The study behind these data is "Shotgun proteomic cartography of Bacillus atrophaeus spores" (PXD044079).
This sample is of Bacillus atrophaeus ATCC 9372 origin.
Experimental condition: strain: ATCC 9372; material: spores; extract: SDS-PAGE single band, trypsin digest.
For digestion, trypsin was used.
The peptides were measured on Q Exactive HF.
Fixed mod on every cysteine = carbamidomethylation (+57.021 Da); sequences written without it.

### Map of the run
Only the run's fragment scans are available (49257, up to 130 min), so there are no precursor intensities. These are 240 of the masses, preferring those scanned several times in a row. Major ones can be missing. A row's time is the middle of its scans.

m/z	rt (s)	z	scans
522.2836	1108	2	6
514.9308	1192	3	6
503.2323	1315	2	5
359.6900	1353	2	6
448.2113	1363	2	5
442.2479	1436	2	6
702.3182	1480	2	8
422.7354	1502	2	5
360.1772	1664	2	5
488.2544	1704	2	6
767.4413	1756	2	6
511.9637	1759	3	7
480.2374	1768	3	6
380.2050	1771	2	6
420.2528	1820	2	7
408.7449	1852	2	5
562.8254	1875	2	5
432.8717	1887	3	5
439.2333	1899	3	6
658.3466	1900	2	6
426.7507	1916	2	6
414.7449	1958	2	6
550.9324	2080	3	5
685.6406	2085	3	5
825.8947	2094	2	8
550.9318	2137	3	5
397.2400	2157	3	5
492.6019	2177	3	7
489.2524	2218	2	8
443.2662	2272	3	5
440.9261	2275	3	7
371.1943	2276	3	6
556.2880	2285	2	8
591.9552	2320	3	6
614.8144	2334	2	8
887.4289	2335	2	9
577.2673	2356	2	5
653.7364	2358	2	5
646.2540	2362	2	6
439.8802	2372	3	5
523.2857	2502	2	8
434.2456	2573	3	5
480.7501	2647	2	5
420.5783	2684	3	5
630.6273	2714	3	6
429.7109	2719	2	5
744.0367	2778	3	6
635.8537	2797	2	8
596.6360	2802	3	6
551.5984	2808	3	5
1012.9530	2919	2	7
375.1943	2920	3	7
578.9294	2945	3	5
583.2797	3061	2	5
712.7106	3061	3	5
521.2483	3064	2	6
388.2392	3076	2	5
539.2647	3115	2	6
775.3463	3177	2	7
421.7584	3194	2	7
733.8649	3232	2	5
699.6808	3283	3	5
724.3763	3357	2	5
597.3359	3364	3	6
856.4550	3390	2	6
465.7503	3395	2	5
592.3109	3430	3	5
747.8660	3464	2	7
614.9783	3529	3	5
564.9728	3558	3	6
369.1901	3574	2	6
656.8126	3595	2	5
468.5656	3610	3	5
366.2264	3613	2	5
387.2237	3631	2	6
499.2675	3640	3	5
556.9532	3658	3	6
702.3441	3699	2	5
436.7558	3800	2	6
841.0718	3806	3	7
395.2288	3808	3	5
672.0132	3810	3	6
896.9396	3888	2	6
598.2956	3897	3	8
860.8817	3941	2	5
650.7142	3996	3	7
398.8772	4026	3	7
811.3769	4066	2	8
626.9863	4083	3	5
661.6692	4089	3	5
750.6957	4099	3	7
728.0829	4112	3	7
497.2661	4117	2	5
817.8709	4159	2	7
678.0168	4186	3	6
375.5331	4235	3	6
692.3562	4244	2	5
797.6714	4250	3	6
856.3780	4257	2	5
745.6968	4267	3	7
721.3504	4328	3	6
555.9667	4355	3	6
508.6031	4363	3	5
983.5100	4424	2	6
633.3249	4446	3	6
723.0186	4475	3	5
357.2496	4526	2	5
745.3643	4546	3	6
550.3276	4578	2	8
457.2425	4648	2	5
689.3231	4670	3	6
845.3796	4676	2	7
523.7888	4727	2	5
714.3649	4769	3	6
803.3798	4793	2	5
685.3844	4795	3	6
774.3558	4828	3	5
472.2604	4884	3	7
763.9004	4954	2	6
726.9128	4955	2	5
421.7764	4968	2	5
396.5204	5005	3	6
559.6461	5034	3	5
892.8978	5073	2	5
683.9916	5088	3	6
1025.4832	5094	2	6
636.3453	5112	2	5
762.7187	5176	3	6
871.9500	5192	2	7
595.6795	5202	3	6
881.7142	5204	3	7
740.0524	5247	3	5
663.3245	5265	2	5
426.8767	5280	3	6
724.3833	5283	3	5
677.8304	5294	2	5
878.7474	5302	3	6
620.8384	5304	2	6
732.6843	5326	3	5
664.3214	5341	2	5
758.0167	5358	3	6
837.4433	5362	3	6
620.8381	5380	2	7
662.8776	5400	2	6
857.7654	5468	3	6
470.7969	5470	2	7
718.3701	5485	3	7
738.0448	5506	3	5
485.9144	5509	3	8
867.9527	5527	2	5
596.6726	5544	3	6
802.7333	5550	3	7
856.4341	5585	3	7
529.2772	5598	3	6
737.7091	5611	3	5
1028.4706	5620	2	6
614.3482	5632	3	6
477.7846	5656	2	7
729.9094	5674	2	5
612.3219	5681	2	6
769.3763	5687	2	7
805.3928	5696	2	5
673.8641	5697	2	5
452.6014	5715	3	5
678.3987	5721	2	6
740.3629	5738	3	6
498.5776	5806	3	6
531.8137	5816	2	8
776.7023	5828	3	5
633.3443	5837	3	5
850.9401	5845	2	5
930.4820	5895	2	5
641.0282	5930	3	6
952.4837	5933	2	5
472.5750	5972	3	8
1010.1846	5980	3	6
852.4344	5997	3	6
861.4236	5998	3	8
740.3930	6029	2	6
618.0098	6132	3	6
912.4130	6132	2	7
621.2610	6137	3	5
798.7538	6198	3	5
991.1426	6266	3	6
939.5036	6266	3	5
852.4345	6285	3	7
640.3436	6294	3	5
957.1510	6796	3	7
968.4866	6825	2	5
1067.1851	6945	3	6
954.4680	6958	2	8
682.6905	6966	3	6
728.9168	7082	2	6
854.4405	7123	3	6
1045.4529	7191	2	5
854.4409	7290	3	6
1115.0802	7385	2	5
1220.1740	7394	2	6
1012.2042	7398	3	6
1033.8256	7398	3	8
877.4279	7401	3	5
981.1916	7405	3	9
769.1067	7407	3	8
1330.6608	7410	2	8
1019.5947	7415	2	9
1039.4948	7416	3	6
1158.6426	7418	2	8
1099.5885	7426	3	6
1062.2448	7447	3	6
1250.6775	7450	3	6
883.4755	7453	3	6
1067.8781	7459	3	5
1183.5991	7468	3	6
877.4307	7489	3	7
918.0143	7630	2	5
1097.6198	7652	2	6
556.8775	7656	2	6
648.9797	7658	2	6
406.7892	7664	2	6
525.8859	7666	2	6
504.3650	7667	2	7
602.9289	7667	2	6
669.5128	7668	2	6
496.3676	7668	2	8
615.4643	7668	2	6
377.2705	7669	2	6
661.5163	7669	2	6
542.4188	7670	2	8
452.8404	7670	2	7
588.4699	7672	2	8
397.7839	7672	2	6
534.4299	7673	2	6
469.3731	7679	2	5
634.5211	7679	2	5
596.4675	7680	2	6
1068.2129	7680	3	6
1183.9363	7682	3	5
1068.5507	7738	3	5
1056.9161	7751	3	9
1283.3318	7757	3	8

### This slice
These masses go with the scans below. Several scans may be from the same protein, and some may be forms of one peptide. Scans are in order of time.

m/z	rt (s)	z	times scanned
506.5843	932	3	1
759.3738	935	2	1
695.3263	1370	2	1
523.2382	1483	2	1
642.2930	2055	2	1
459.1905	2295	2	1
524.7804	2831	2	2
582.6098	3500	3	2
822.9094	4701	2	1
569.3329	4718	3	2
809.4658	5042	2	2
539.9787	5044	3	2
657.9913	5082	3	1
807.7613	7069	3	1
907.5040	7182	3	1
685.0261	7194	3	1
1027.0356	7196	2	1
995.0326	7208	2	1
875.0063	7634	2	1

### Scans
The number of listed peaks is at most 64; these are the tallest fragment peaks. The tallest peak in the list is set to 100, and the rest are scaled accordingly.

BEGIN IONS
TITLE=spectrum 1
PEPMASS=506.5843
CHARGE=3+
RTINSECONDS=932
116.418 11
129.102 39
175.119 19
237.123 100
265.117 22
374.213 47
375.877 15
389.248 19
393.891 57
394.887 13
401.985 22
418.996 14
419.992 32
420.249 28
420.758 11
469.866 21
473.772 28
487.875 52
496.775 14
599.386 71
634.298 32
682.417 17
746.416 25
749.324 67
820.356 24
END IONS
Marked peaks: y(1) at 175.119, y(3) at 374.213, y(5) at 634.298, y(6) at 749.324, y(7) at 820.356, b(2)^2 at 129.102
Interpretation: KKTPNEADEMAQR
Probability correct: 0.99
Competing matches: nothing close
From: DEAD-box ATP-dependent RNA helicase CshB (cshB, A0ABN3ZFP7)

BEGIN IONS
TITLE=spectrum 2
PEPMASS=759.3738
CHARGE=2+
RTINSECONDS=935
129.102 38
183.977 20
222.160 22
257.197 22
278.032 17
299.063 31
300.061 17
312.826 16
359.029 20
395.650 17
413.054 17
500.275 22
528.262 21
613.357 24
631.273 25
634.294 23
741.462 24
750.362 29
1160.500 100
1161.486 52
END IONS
Marked peaks: y(5) at 634.294, y(10) at 1160.500, y(11)^2 at 631.273, b(2) at 257.197, parent-H2O^2 at 750.362
Interpretation: KKTPNEADEMAQR
Probability correct: 0.90
Competing matches: nothing close
From: DEAD-box ATP-dependent RNA helicase CshB (cshB, A0ABN3ZFP7)

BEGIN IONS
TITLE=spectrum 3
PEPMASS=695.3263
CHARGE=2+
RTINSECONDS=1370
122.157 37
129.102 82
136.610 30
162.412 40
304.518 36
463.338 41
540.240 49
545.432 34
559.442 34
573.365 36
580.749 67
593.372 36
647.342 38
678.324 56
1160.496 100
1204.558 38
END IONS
Marked peaks: y(10) at 1160.496, y(10)^2 at 580.749
Interpretation: KTPNEADEMAQR
Probability correct: 0.60
Competing matches: none of these, probability 0.40
From: DEAD-box ATP-dependent RNA helicase CshB (cshB, A0ABN3ZFP7), if the peptide is right

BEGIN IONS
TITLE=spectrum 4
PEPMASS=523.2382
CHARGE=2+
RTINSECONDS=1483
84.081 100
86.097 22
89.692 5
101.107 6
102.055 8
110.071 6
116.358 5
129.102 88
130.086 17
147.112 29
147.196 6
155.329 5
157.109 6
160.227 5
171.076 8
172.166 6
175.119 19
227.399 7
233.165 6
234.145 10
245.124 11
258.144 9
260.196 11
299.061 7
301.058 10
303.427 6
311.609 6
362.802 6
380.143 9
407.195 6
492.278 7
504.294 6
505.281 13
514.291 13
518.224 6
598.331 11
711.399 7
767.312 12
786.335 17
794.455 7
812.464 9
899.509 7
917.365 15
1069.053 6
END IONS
Marked peaks: y(1) at 147.112, y(3) at 407.195, y(6) at 786.335, y(7) at 917.365, y(1)-H2O at 129.102, y(1)-NH3 at 130.086, y(2)-H2O at 258.144, y(4)-H2O at 518.224, a(1) at 101.107, immonium K-NH3 at 84.081, immonium E at 102.055
Interpretation: KMSYEMEK
Probability correct: 0.98
Competing matches: nothing close
From: DEAD-box ATP-dependent RNA helicase CshB (cshB, A0ABN3ZFP7)

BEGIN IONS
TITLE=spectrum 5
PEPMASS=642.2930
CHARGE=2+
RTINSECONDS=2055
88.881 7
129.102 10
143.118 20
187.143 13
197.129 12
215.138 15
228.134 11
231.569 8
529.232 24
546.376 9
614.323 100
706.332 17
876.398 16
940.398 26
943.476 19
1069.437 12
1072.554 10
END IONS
Marked peaks: y(6) at 706.332, y(8) at 940.398, y(9) at 1069.437, b(2) at 215.138, b(2)-H2O at 197.129, a(2) at 187.143
Interpretation: ITESM[Oxidation]TDDSIR
Probability correct: 0.90
Competing matches: nothing close
From: DEAD-box ATP-dependent RNA helicase CshB (cshB, A0ABN3ZFP7)

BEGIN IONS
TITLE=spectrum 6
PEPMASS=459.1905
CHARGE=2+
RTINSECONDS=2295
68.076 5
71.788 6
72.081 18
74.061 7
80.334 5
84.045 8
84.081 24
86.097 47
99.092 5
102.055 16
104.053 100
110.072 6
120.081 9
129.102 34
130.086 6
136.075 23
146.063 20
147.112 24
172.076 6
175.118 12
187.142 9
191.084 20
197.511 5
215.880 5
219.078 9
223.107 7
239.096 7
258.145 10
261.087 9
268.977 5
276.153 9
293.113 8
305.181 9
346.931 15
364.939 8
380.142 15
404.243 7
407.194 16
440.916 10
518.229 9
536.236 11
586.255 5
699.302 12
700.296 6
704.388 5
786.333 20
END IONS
Compared with scan 4, the neutral mass is about 128.10 Da lighter. Shared peaks include that scan's y(1), y(3) and y(6).
Marked peaks: y(1) at 147.112, y(2) at 276.153, y(3) at 407.194, y(4) at 536.236, y(5) at 699.302, y(6) at 786.333, b(2) at 219.078, y(1)-H2O at 129.102, y(1)-NH3 at 130.086, y(2)-H2O at 258.145, y(4)-H2O at 518.229, a(2) at 191.084, int. EM at 261.087, int. YE at 293.113, int. SYE at 380.142, immonium E-H2O at 84.045, immonium K-NH3 at 84.081, immonium E at 102.055, immonium M at 104.053, immonium Y at 136.075
Interpretation: MSYEMEK
Probability correct: 0.99
Competing matches: nothing close
From: DEAD-box ATP-dependent RNA helicase CshB (cshB, A0ABN3ZFP7)

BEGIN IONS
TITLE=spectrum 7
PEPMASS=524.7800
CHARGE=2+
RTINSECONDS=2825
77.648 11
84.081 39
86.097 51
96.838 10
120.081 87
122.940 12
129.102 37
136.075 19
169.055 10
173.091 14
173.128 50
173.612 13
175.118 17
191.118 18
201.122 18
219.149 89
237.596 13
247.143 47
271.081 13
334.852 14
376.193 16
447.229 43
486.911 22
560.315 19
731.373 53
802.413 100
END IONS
Marked peaks: y(1) at 175.118, y(3) at 376.193, y(4) at 447.229, y(5) at 560.315, y(7) at 731.373, y(8) at 802.413, b(2) at 247.143, a(2) at 219.149, immonium L/I at 86.097, immonium F at 120.081
Interpretation: VFAGNLASNR
Probability correct: 0.99
Competing matches: nothing close
From: Xylose isomerase-like TIM barrel domain-containing protein (BATR1942_20215, A0ABN3ZJ47)

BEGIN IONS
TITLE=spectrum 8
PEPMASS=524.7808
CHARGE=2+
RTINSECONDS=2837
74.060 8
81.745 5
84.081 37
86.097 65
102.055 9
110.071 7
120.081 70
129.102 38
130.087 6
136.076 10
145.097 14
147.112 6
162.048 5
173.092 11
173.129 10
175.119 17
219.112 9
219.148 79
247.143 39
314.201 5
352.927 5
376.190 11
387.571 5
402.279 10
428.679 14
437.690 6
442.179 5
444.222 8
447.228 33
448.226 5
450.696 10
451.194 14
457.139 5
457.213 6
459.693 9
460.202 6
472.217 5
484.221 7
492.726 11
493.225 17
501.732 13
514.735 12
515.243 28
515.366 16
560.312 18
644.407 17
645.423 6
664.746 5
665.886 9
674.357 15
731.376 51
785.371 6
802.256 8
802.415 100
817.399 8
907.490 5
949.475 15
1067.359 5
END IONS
Same precursor as scan 7 and at about the same time. Recurring here: scan 7's b(2), y(1), y(3), y(4), y(5), y(7) and y(8).
Marked peaks: y(1) at 175.119, y(3) at 376.190, y(4) at 447.228, y(5) at 560.312, y(6) at 674.357, y(7) at 731.376, y(8) at 802.415, y(9) at 949.475, b(2) at 247.143, y(8)-NH3 at 785.371, b(5)-NH3 at 472.217, a(2) at 219.148, int. FA at 219.112, immonium L/I at 86.097, immonium F at 120.081
Interpretation: VFAGNLASNR
Probability correct: 0.99
Competing matches: nothing close
From: Xylose isomerase-like TIM barrel domain-containing protein (BATR1942_20215, A0ABN3ZJ47)
Further peaks fit a co-eluting peptide: SGVGKSETALELVKR [z=3] - y(3) at 402.279, y(4) at 515.366, y(5) at 644.407, b(9) at 817.399

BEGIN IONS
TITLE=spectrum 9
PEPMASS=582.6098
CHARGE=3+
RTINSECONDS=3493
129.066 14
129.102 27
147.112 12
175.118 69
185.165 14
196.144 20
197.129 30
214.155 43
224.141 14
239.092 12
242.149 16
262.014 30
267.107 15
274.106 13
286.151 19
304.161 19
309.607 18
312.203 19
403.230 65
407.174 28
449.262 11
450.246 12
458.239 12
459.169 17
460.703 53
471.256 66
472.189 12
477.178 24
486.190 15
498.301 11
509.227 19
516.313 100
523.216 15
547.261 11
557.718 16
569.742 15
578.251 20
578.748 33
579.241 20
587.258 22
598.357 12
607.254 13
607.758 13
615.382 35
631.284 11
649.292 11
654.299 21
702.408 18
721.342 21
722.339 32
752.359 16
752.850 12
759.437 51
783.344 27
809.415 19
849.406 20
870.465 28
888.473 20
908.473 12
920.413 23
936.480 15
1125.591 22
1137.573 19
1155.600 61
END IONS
Marked peaks: no assignments
Interpretation: unidentified

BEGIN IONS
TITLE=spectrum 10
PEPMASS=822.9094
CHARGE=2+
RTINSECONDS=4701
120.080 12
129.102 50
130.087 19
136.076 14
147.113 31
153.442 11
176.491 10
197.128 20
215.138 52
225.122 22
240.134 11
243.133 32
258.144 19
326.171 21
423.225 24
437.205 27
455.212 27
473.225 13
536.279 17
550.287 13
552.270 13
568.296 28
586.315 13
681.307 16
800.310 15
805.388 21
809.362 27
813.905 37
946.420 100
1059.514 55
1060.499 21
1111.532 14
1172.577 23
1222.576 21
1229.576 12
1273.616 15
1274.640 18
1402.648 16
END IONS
Marked peaks: y(1) at 147.113, y(3) at 423.225, y(4) at 552.270, y(5) at 681.307, y(6) at 809.362, y(7) at 946.420, y(8) at 1059.514, y(9) at 1172.577, b(2) at 243.133, b(4) at 473.225, b(5) at 586.315, b(10) at 1222.576, y(1)-H2O at 129.102, y(1)-NH3 at 130.087, y(2)-H2O at 258.144, b(2)-H2O at 225.122, b(4)-H2O at 455.212, b(5)-H2O at 568.296, a(2) at 215.138, parent-H2O^2 at 813.905, immonium F at 120.080
Interpretation: ELETLIHQEEFEK
Probability correct: 0.99
Competing matches: nothing close
From: Activator of protein kinase McsB (BATR1942_19030, A0ABM5M3F7)

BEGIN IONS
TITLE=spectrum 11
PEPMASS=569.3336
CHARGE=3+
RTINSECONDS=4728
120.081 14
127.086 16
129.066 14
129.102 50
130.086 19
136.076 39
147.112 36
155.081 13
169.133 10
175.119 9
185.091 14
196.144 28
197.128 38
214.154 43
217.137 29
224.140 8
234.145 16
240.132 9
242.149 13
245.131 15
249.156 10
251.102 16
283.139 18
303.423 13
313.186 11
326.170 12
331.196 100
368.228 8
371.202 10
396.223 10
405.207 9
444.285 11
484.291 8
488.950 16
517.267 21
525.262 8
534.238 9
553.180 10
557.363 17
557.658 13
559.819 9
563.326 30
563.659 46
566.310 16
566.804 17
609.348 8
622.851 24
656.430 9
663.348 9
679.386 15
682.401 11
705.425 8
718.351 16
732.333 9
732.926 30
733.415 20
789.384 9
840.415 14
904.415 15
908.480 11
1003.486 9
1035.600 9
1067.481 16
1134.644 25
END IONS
Marked peaks: y(1) at 147.112, y(2) at 234.145, y(3) at 331.196, y(4) at 444.285, y(5) at 557.363, y(6) at 656.430, y(9) at 1035.600, y(12)^2 at 682.401, y(13)^2 at 732.926, y(13)^3 at 488.950, b(2) at 242.149, y(1)-H2O at 129.102, y(1)-NH3 at 130.086, y(3)-H2O at 313.186, b(2)-H2O at 224.140, b(3)-NH3 at 326.170, b(4)-H2O at 396.223, b(5)-H2O at 525.262, b(9)-NH3^2 at 517.267, b(10)-H2O^2 at 566.310, b(10)-NH3^2 at 566.804, b(11)-H2O^2 at 622.851, b(12)-H2O^2 at 679.386, a(2) at 214.154, parent-H2O^3 at 563.326, parent-NH3^3 at 563.659, int. PS at 185.091
Interpretation: QITAEKIEHVLIPSK
Probability correct: 0.99
Competing matches: nothing close
From: DEAD-box ATP-dependent RNA helicase CshB (cshB, A0ABN3ZFP7)
Further peaks fit a co-eluting peptide: GPQIMLYDASM[Oxidation]ISHK [z=3] - b(2) at 155.081, b(3) at 283.139, y(3) at 371.202, y(6) at 718.351, y(7) at 789.384, y(8) at 904.415, y(9) at 1067.481

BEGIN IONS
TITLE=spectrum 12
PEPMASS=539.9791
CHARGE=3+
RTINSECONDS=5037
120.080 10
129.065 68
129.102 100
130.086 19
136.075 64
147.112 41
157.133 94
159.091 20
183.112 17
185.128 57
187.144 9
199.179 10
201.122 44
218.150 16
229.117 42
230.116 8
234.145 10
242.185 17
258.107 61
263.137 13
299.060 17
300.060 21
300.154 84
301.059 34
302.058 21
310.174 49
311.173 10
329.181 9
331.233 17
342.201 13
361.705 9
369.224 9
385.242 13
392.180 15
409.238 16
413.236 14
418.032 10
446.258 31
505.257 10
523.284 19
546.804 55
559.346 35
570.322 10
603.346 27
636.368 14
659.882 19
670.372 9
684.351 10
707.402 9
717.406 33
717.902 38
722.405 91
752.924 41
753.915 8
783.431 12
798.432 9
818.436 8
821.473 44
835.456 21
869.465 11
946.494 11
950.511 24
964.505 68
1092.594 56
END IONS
Marked peaks: y(1) at 147.112, y(2) at 310.174, y(3) at 409.238, y(4) at 523.284, y(5) at 636.368, y(6) at 707.402, y(7) at 835.456, y(8) at 964.505, y(9) at 1092.594, y(9)^2 at 546.804, y(10)^2 at 603.346, y(11)^2 at 659.882, y(12)^2 at 717.406, y(13)^2 at 752.924, b(2) at 185.128, b(3) at 300.154, b(4) at 413.236, y(1)-H2O at 129.102, y(1)-NH3 at 130.086, y(7)-NH3 at 818.436, y(8)-H2O at 946.494, a(2) at 157.133, a(4) at 385.242, int. DL-CO at 201.122, int. DL at 229.117, int. IK at 242.185, int. VY at 263.137, int. DLI at 342.201, immonium Y at 136.075, y(12)^2 M+1 at 717.902
Interpretation: IADLIKEQALNVYK
Probability correct: 0.99
Competing matches: nothing close
From: DEAD-box ATP-dependent RNA helicase CshB (cshB, A0ABN3ZFP7)
Further peaks fit a co-eluting peptide: GAEVYLDLAK [z=2] - b(2) at 129.065, y(2) at 218.150, b(3) at 258.107, y(3) at 331.233, y(4) at 446.258, y(6) at 722.405, y(7) at 821.473, y(8) at 950.511

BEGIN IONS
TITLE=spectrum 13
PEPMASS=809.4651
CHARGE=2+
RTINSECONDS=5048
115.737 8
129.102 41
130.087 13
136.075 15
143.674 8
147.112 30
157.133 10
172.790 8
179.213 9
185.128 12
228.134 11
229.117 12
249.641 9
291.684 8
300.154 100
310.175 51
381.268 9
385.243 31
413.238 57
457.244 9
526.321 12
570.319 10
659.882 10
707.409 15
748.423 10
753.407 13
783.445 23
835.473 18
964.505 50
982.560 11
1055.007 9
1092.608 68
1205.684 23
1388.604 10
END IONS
Same neutral mass as scan 12, in a different charge state and at about the same time. Recurring here: scan 12's b(4), y(1), y(2), y(6), y(7), y(8), y(9) and y(11)^2.
Marked peaks: y(1) at 147.112, y(2) at 310.175, y(6) at 707.409, y(7) at 835.473, y(8) at 964.505, y(9) at 1092.608, y(10) at 1205.684, y(11)^2 at 659.882, b(2) at 185.128, b(3) at 300.154, b(4) at 413.238, b(5) at 526.321, b(9) at 982.560, y(1)-H2O at 129.102, y(1)-NH3 at 130.087, a(2) at 157.133, a(4) at 385.243, int. LN at 228.134, int. DL at 229.117, immonium Y at 136.075
Interpretation: IADLIKEQALNVYK
Probability correct: 0.99
Competing matches: nothing close
From: DEAD-box ATP-dependent RNA helicase CshB (cshB, A0ABN3ZFP7)

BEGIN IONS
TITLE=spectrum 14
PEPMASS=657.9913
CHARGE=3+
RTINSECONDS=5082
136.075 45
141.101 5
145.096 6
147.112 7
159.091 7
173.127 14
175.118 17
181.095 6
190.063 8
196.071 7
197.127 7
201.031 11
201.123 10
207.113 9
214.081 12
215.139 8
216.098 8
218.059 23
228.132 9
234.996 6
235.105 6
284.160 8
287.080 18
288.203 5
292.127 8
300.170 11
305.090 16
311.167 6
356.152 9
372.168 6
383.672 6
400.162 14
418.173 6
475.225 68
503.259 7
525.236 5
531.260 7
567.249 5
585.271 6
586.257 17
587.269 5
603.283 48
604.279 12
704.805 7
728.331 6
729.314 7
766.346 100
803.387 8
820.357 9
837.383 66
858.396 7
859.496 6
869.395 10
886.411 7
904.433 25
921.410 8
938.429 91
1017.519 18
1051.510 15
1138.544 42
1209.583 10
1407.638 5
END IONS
Marked peaks: no assignments
Interpretation: none found

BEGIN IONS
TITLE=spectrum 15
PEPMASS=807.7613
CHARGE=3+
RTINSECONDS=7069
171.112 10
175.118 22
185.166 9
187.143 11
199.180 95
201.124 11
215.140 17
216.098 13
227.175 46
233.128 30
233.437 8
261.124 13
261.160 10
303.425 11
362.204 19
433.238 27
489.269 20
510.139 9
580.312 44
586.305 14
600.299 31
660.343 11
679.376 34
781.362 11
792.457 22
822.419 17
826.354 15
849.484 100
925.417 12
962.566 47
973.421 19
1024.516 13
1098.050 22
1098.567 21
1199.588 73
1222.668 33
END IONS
Marked peaks: y(3) at 362.204, y(4) at 433.238, y(5) at 580.312, y(6) at 679.376, y(7) at 792.457, y(8) at 849.484, y(9) at 962.566, y(11) at 1222.668, y(18)^2 at 1024.516, y(19)^2 at 1098.050, b(2) at 227.175, b(4) at 489.269, b(10) at 1199.588, b(10)^2 at 600.299, y(12)-NH3^2 at 660.343, a(2) at 199.180, int. LG at 171.112, int. NT at 216.098, int. PY-CO at 233.128, int. PY at 261.124, int. LF at 261.160
Interpretation: LLFDIMSHQNPYLGIVFANTK
Probability correct: 0.99
Competing matches: nothing close
From: DEAD-box ATP-dependent RNA helicase CshB (cshB, A0ABN3ZFP7)

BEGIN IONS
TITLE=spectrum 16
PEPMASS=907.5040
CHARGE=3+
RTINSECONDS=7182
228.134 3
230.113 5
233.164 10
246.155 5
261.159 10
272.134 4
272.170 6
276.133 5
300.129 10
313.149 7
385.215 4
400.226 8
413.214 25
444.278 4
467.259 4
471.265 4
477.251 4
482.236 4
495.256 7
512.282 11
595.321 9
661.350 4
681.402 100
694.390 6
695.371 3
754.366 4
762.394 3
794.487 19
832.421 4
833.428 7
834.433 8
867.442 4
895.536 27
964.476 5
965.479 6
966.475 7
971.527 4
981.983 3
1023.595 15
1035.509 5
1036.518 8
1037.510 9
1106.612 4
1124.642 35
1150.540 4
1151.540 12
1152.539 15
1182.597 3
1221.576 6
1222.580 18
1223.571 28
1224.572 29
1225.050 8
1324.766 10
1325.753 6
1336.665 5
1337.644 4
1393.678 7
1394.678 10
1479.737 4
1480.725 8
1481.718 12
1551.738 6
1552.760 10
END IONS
Marked peaks: y(2) at 272.170, y(4) at 400.226, y(5) at 471.265, y(7) at 681.402, y(8) at 794.487, y(9) at 895.536, y(10) at 1023.595, y(11) at 1124.642, y(13) at 1324.766, b(3) at 300.129, b(4) at 413.214, b(5) at 512.282, b(11) at 1182.597, b(5)-NH3 at 495.256, b(7)-H2O at 694.390, b(7)-NH3 at 695.371, a(3) at 272.134, int. NL at 228.134, int. TQ at 230.113
Interpretation: NANLVSIINNETLTVTQTIPLAGAPR
Probability correct: 0.99
Competing matches: nothing close
From: YncE family protein (BATR1942_16675, A0ABM5M2H5)

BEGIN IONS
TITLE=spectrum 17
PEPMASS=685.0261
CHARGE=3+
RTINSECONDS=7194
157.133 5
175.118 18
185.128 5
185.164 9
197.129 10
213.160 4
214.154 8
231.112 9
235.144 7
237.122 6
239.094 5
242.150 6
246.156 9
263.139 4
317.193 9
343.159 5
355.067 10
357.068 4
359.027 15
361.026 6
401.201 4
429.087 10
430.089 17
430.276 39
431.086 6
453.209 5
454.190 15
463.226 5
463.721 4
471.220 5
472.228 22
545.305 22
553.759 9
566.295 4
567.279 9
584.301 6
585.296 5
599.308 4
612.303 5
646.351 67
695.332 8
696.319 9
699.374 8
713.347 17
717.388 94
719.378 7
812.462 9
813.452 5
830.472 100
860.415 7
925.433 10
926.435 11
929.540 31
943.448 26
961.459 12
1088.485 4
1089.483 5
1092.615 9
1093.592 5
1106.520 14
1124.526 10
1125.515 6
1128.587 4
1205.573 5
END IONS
Marked peaks: y(1) at 175.118, y(2) at 246.156, y(3) at 317.193, y(4) at 430.276, y(5) at 545.305, y(6) at 646.351, y(7) at 717.388, y(8) at 830.472, y(9) at 929.540, b(2) at 242.150, b(4) at 471.220, b(5) at 584.301, b(6) at 713.347, b(7) at 860.415, b(8) at 961.459, b(9) at 1124.526, y(7)-H2O at 699.374, y(8)-H2O at 812.462, y(8)-NH3 at 813.452, b(4)-H2O at 453.209, b(4)-NH3 at 454.190, b(5)-H2O at 566.295, b(5)-NH3 at 567.279, b(6)-H2O at 695.332, b(6)-NH3 at 696.319, b(8)-H2O at 943.448, b(9)-H2O at 1106.520, b(10)-H2O at 1205.573, a(2) at 214.154, int. IA-CO at 157.133, int. IA at 185.128, int. VI-CO at 185.164, int. VI at 213.160, int. YV-CO at 235.144, int. YV at 263.139, int. IND at 343.159, int. IATD at 401.201
Interpretation: QINDLEFTYVIATDLAAR
Probability correct: 0.99
Competing matches: nothing close
From: DEAD-box ATP-dependent RNA helicase CshB (cshB, A0ABN3ZFP7)

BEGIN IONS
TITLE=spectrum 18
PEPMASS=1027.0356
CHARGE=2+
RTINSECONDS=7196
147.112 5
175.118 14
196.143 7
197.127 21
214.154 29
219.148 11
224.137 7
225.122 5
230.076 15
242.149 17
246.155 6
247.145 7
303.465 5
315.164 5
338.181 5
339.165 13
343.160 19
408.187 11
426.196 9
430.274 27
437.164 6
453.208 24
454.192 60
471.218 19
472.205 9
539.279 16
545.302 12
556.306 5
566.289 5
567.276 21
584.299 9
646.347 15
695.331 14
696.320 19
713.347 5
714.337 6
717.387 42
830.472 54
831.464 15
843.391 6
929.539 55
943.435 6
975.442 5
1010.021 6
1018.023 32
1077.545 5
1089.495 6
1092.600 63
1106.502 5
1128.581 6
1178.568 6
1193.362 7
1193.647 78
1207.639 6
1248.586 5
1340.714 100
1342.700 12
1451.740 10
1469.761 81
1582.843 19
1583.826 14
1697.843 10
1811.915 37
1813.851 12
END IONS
Same neutral mass as scan 17, in a different charge state and at about the same time. Recurring here: scan 17's y(1), y(2), y(4), y(5), y(6), y(7), y(8) and y(9).
Marked peaks: y(1) at 175.118, y(2) at 246.155, y(4) at 430.274, y(5) at 545.302, y(6) at 646.347, y(7) at 717.387, y(8) at 830.472, y(9) at 929.539, y(10) at 1092.600, y(11) at 1193.647, y(12) at 1340.714, y(13) at 1469.761, y(14) at 1582.843, y(16) at 1811.915, b(2) at 242.149, b(4) at 471.218, b(5) at 584.299, b(6) at 713.347, y(13)-H2O at 1451.740, b(2)-H2O at 224.137, b(2)-NH3 at 225.122, b(3)-H2O at 338.181, b(3)-NH3 at 339.165, b(4)-H2O at 453.208, b(4)-NH3 at 454.192, b(5)-H2O at 566.289, b(5)-NH3 at 567.276, b(6)-H2O at 695.331, b(6)-NH3 at 696.320, b(7)-NH3 at 843.391, b(9)-H2O at 1106.502, a(2) at 214.154, a(5) at 556.306, parent-H2O^2 at 1018.023, int. ND at 230.076, int. IND at 343.160, int. NDLE at 472.205
Interpretation: QINDLEFTYVIATDLAAR
Probability correct: 0.99
Competing matches: nothing close
From: DEAD-box ATP-dependent RNA helicase CshB (cshB, A0ABN3ZFP7)

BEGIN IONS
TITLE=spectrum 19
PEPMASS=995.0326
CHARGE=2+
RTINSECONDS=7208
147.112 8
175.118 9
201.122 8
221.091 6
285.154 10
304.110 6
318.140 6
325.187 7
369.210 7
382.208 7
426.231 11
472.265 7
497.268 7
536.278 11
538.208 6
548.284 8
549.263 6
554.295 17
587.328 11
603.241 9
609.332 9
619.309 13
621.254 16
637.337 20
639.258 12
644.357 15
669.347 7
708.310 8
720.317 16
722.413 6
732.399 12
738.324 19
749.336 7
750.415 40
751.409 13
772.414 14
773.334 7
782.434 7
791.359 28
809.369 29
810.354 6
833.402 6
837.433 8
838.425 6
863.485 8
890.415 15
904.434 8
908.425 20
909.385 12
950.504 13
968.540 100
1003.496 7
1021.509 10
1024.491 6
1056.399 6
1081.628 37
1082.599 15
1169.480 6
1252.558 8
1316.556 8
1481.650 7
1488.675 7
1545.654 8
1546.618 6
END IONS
Marked peaks: y(6) at 587.328, y(7) at 644.357, y(9) at 772.414, y(11) at 968.540, y(12) at 1081.628, b(3) at 304.110, b(6) at 639.258, b(7) at 738.324, b(8) at 809.369, b(9) at 908.425, b(10) at 1021.509, y(2)-H2O at 201.122, y(5)-H2O at 472.265, b(6)-H2O at 621.254, b(7)-H2O at 720.317, b(8)-H2O at 791.359, b(9)-H2O at 890.415, b(10)-H2O at 1003.496, int. VGAG at 285.154, int. PVGA at 325.187, int. PSAI at 369.210, int. PVGAG at 382.208
Interpretation: TSDYTAVAVIPVGAGPSAISI
Probability correct: 0.90
Competing matches: nothing close
From: YncE family protein (BATR1942_16675, A0ABM5M2H5)

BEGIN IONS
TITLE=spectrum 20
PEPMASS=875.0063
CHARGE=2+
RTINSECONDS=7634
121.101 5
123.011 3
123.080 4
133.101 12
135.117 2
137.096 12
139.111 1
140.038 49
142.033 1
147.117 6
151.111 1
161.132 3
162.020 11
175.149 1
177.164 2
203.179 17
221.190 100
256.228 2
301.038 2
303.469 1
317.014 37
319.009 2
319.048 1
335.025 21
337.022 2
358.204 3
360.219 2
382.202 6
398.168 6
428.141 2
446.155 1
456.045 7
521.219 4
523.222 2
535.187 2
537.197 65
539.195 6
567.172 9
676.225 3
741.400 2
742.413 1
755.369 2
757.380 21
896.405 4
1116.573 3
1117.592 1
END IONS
Marked peaks: no assignments
Interpretation: unidentified

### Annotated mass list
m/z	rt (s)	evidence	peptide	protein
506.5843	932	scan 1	KKTPNEADEMAQR	cshB
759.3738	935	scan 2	KKTPNEADEMAQR	cshB
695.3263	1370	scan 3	KTPNEADEMAQR (uncertain)	cshB, if the peptide is right
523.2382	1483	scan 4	KMSYEMEK	cshB
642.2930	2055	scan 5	ITESM[Oxidation]TDDSIR	cshB
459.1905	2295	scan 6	MSYEMEK	cshB
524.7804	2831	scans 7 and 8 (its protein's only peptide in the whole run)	VFAGNLASNR	Xylose isomerase-like TIM barrel domain-containing protein (A0ABN3ZJ47) (rests on one peptide)
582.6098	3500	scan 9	unassigned	-
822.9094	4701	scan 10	ELETLIHQEEFEK	Activator of protein kinase McsB (A0ABM5M3F7)
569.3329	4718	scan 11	QITAEKIEHVLIPSK	cshB
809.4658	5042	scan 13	IADLIKEQALNVYK	cshB
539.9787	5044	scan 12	IADLIKEQALNVYK	cshB
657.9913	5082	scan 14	unassigned	-
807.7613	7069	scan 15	LLFDIMSHQNPYLGIVFANTK	cshB
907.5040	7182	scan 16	NANLVSIINNETLTVTQTIPLAGAPR	YncE family protein (A0ABM5M2H5)
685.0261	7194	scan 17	QINDLEFTYVIATDLAAR	cshB
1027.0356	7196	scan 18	QINDLEFTYVIATDLAAR	cshB
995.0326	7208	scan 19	TSDYTAVAVIPVGAGPSAISI	YncE family protein (A0ABM5M2H5)
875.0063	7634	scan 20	unassigned	-

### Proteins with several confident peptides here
- Scans 1, 2, 4, 5, 6, 11, 12, 13, 15, 17 and 18: 8 peptides of DEAD-box ATP-dependent RNA helicase CshB (cshB, A0ABN3ZFP7). These scans cover residues 95-105, 136-149, 214-228, 235-255, 290-307, 390-402 and 417-424 of its 438 residues. Scan 3 may belong here too.
- Scans 16 and 19: 2 peptides of YncE family protein (BATR1942_16675, A0ABM5M2H5). These scans cover residues 214-239 and 438-458 of its 458 residues.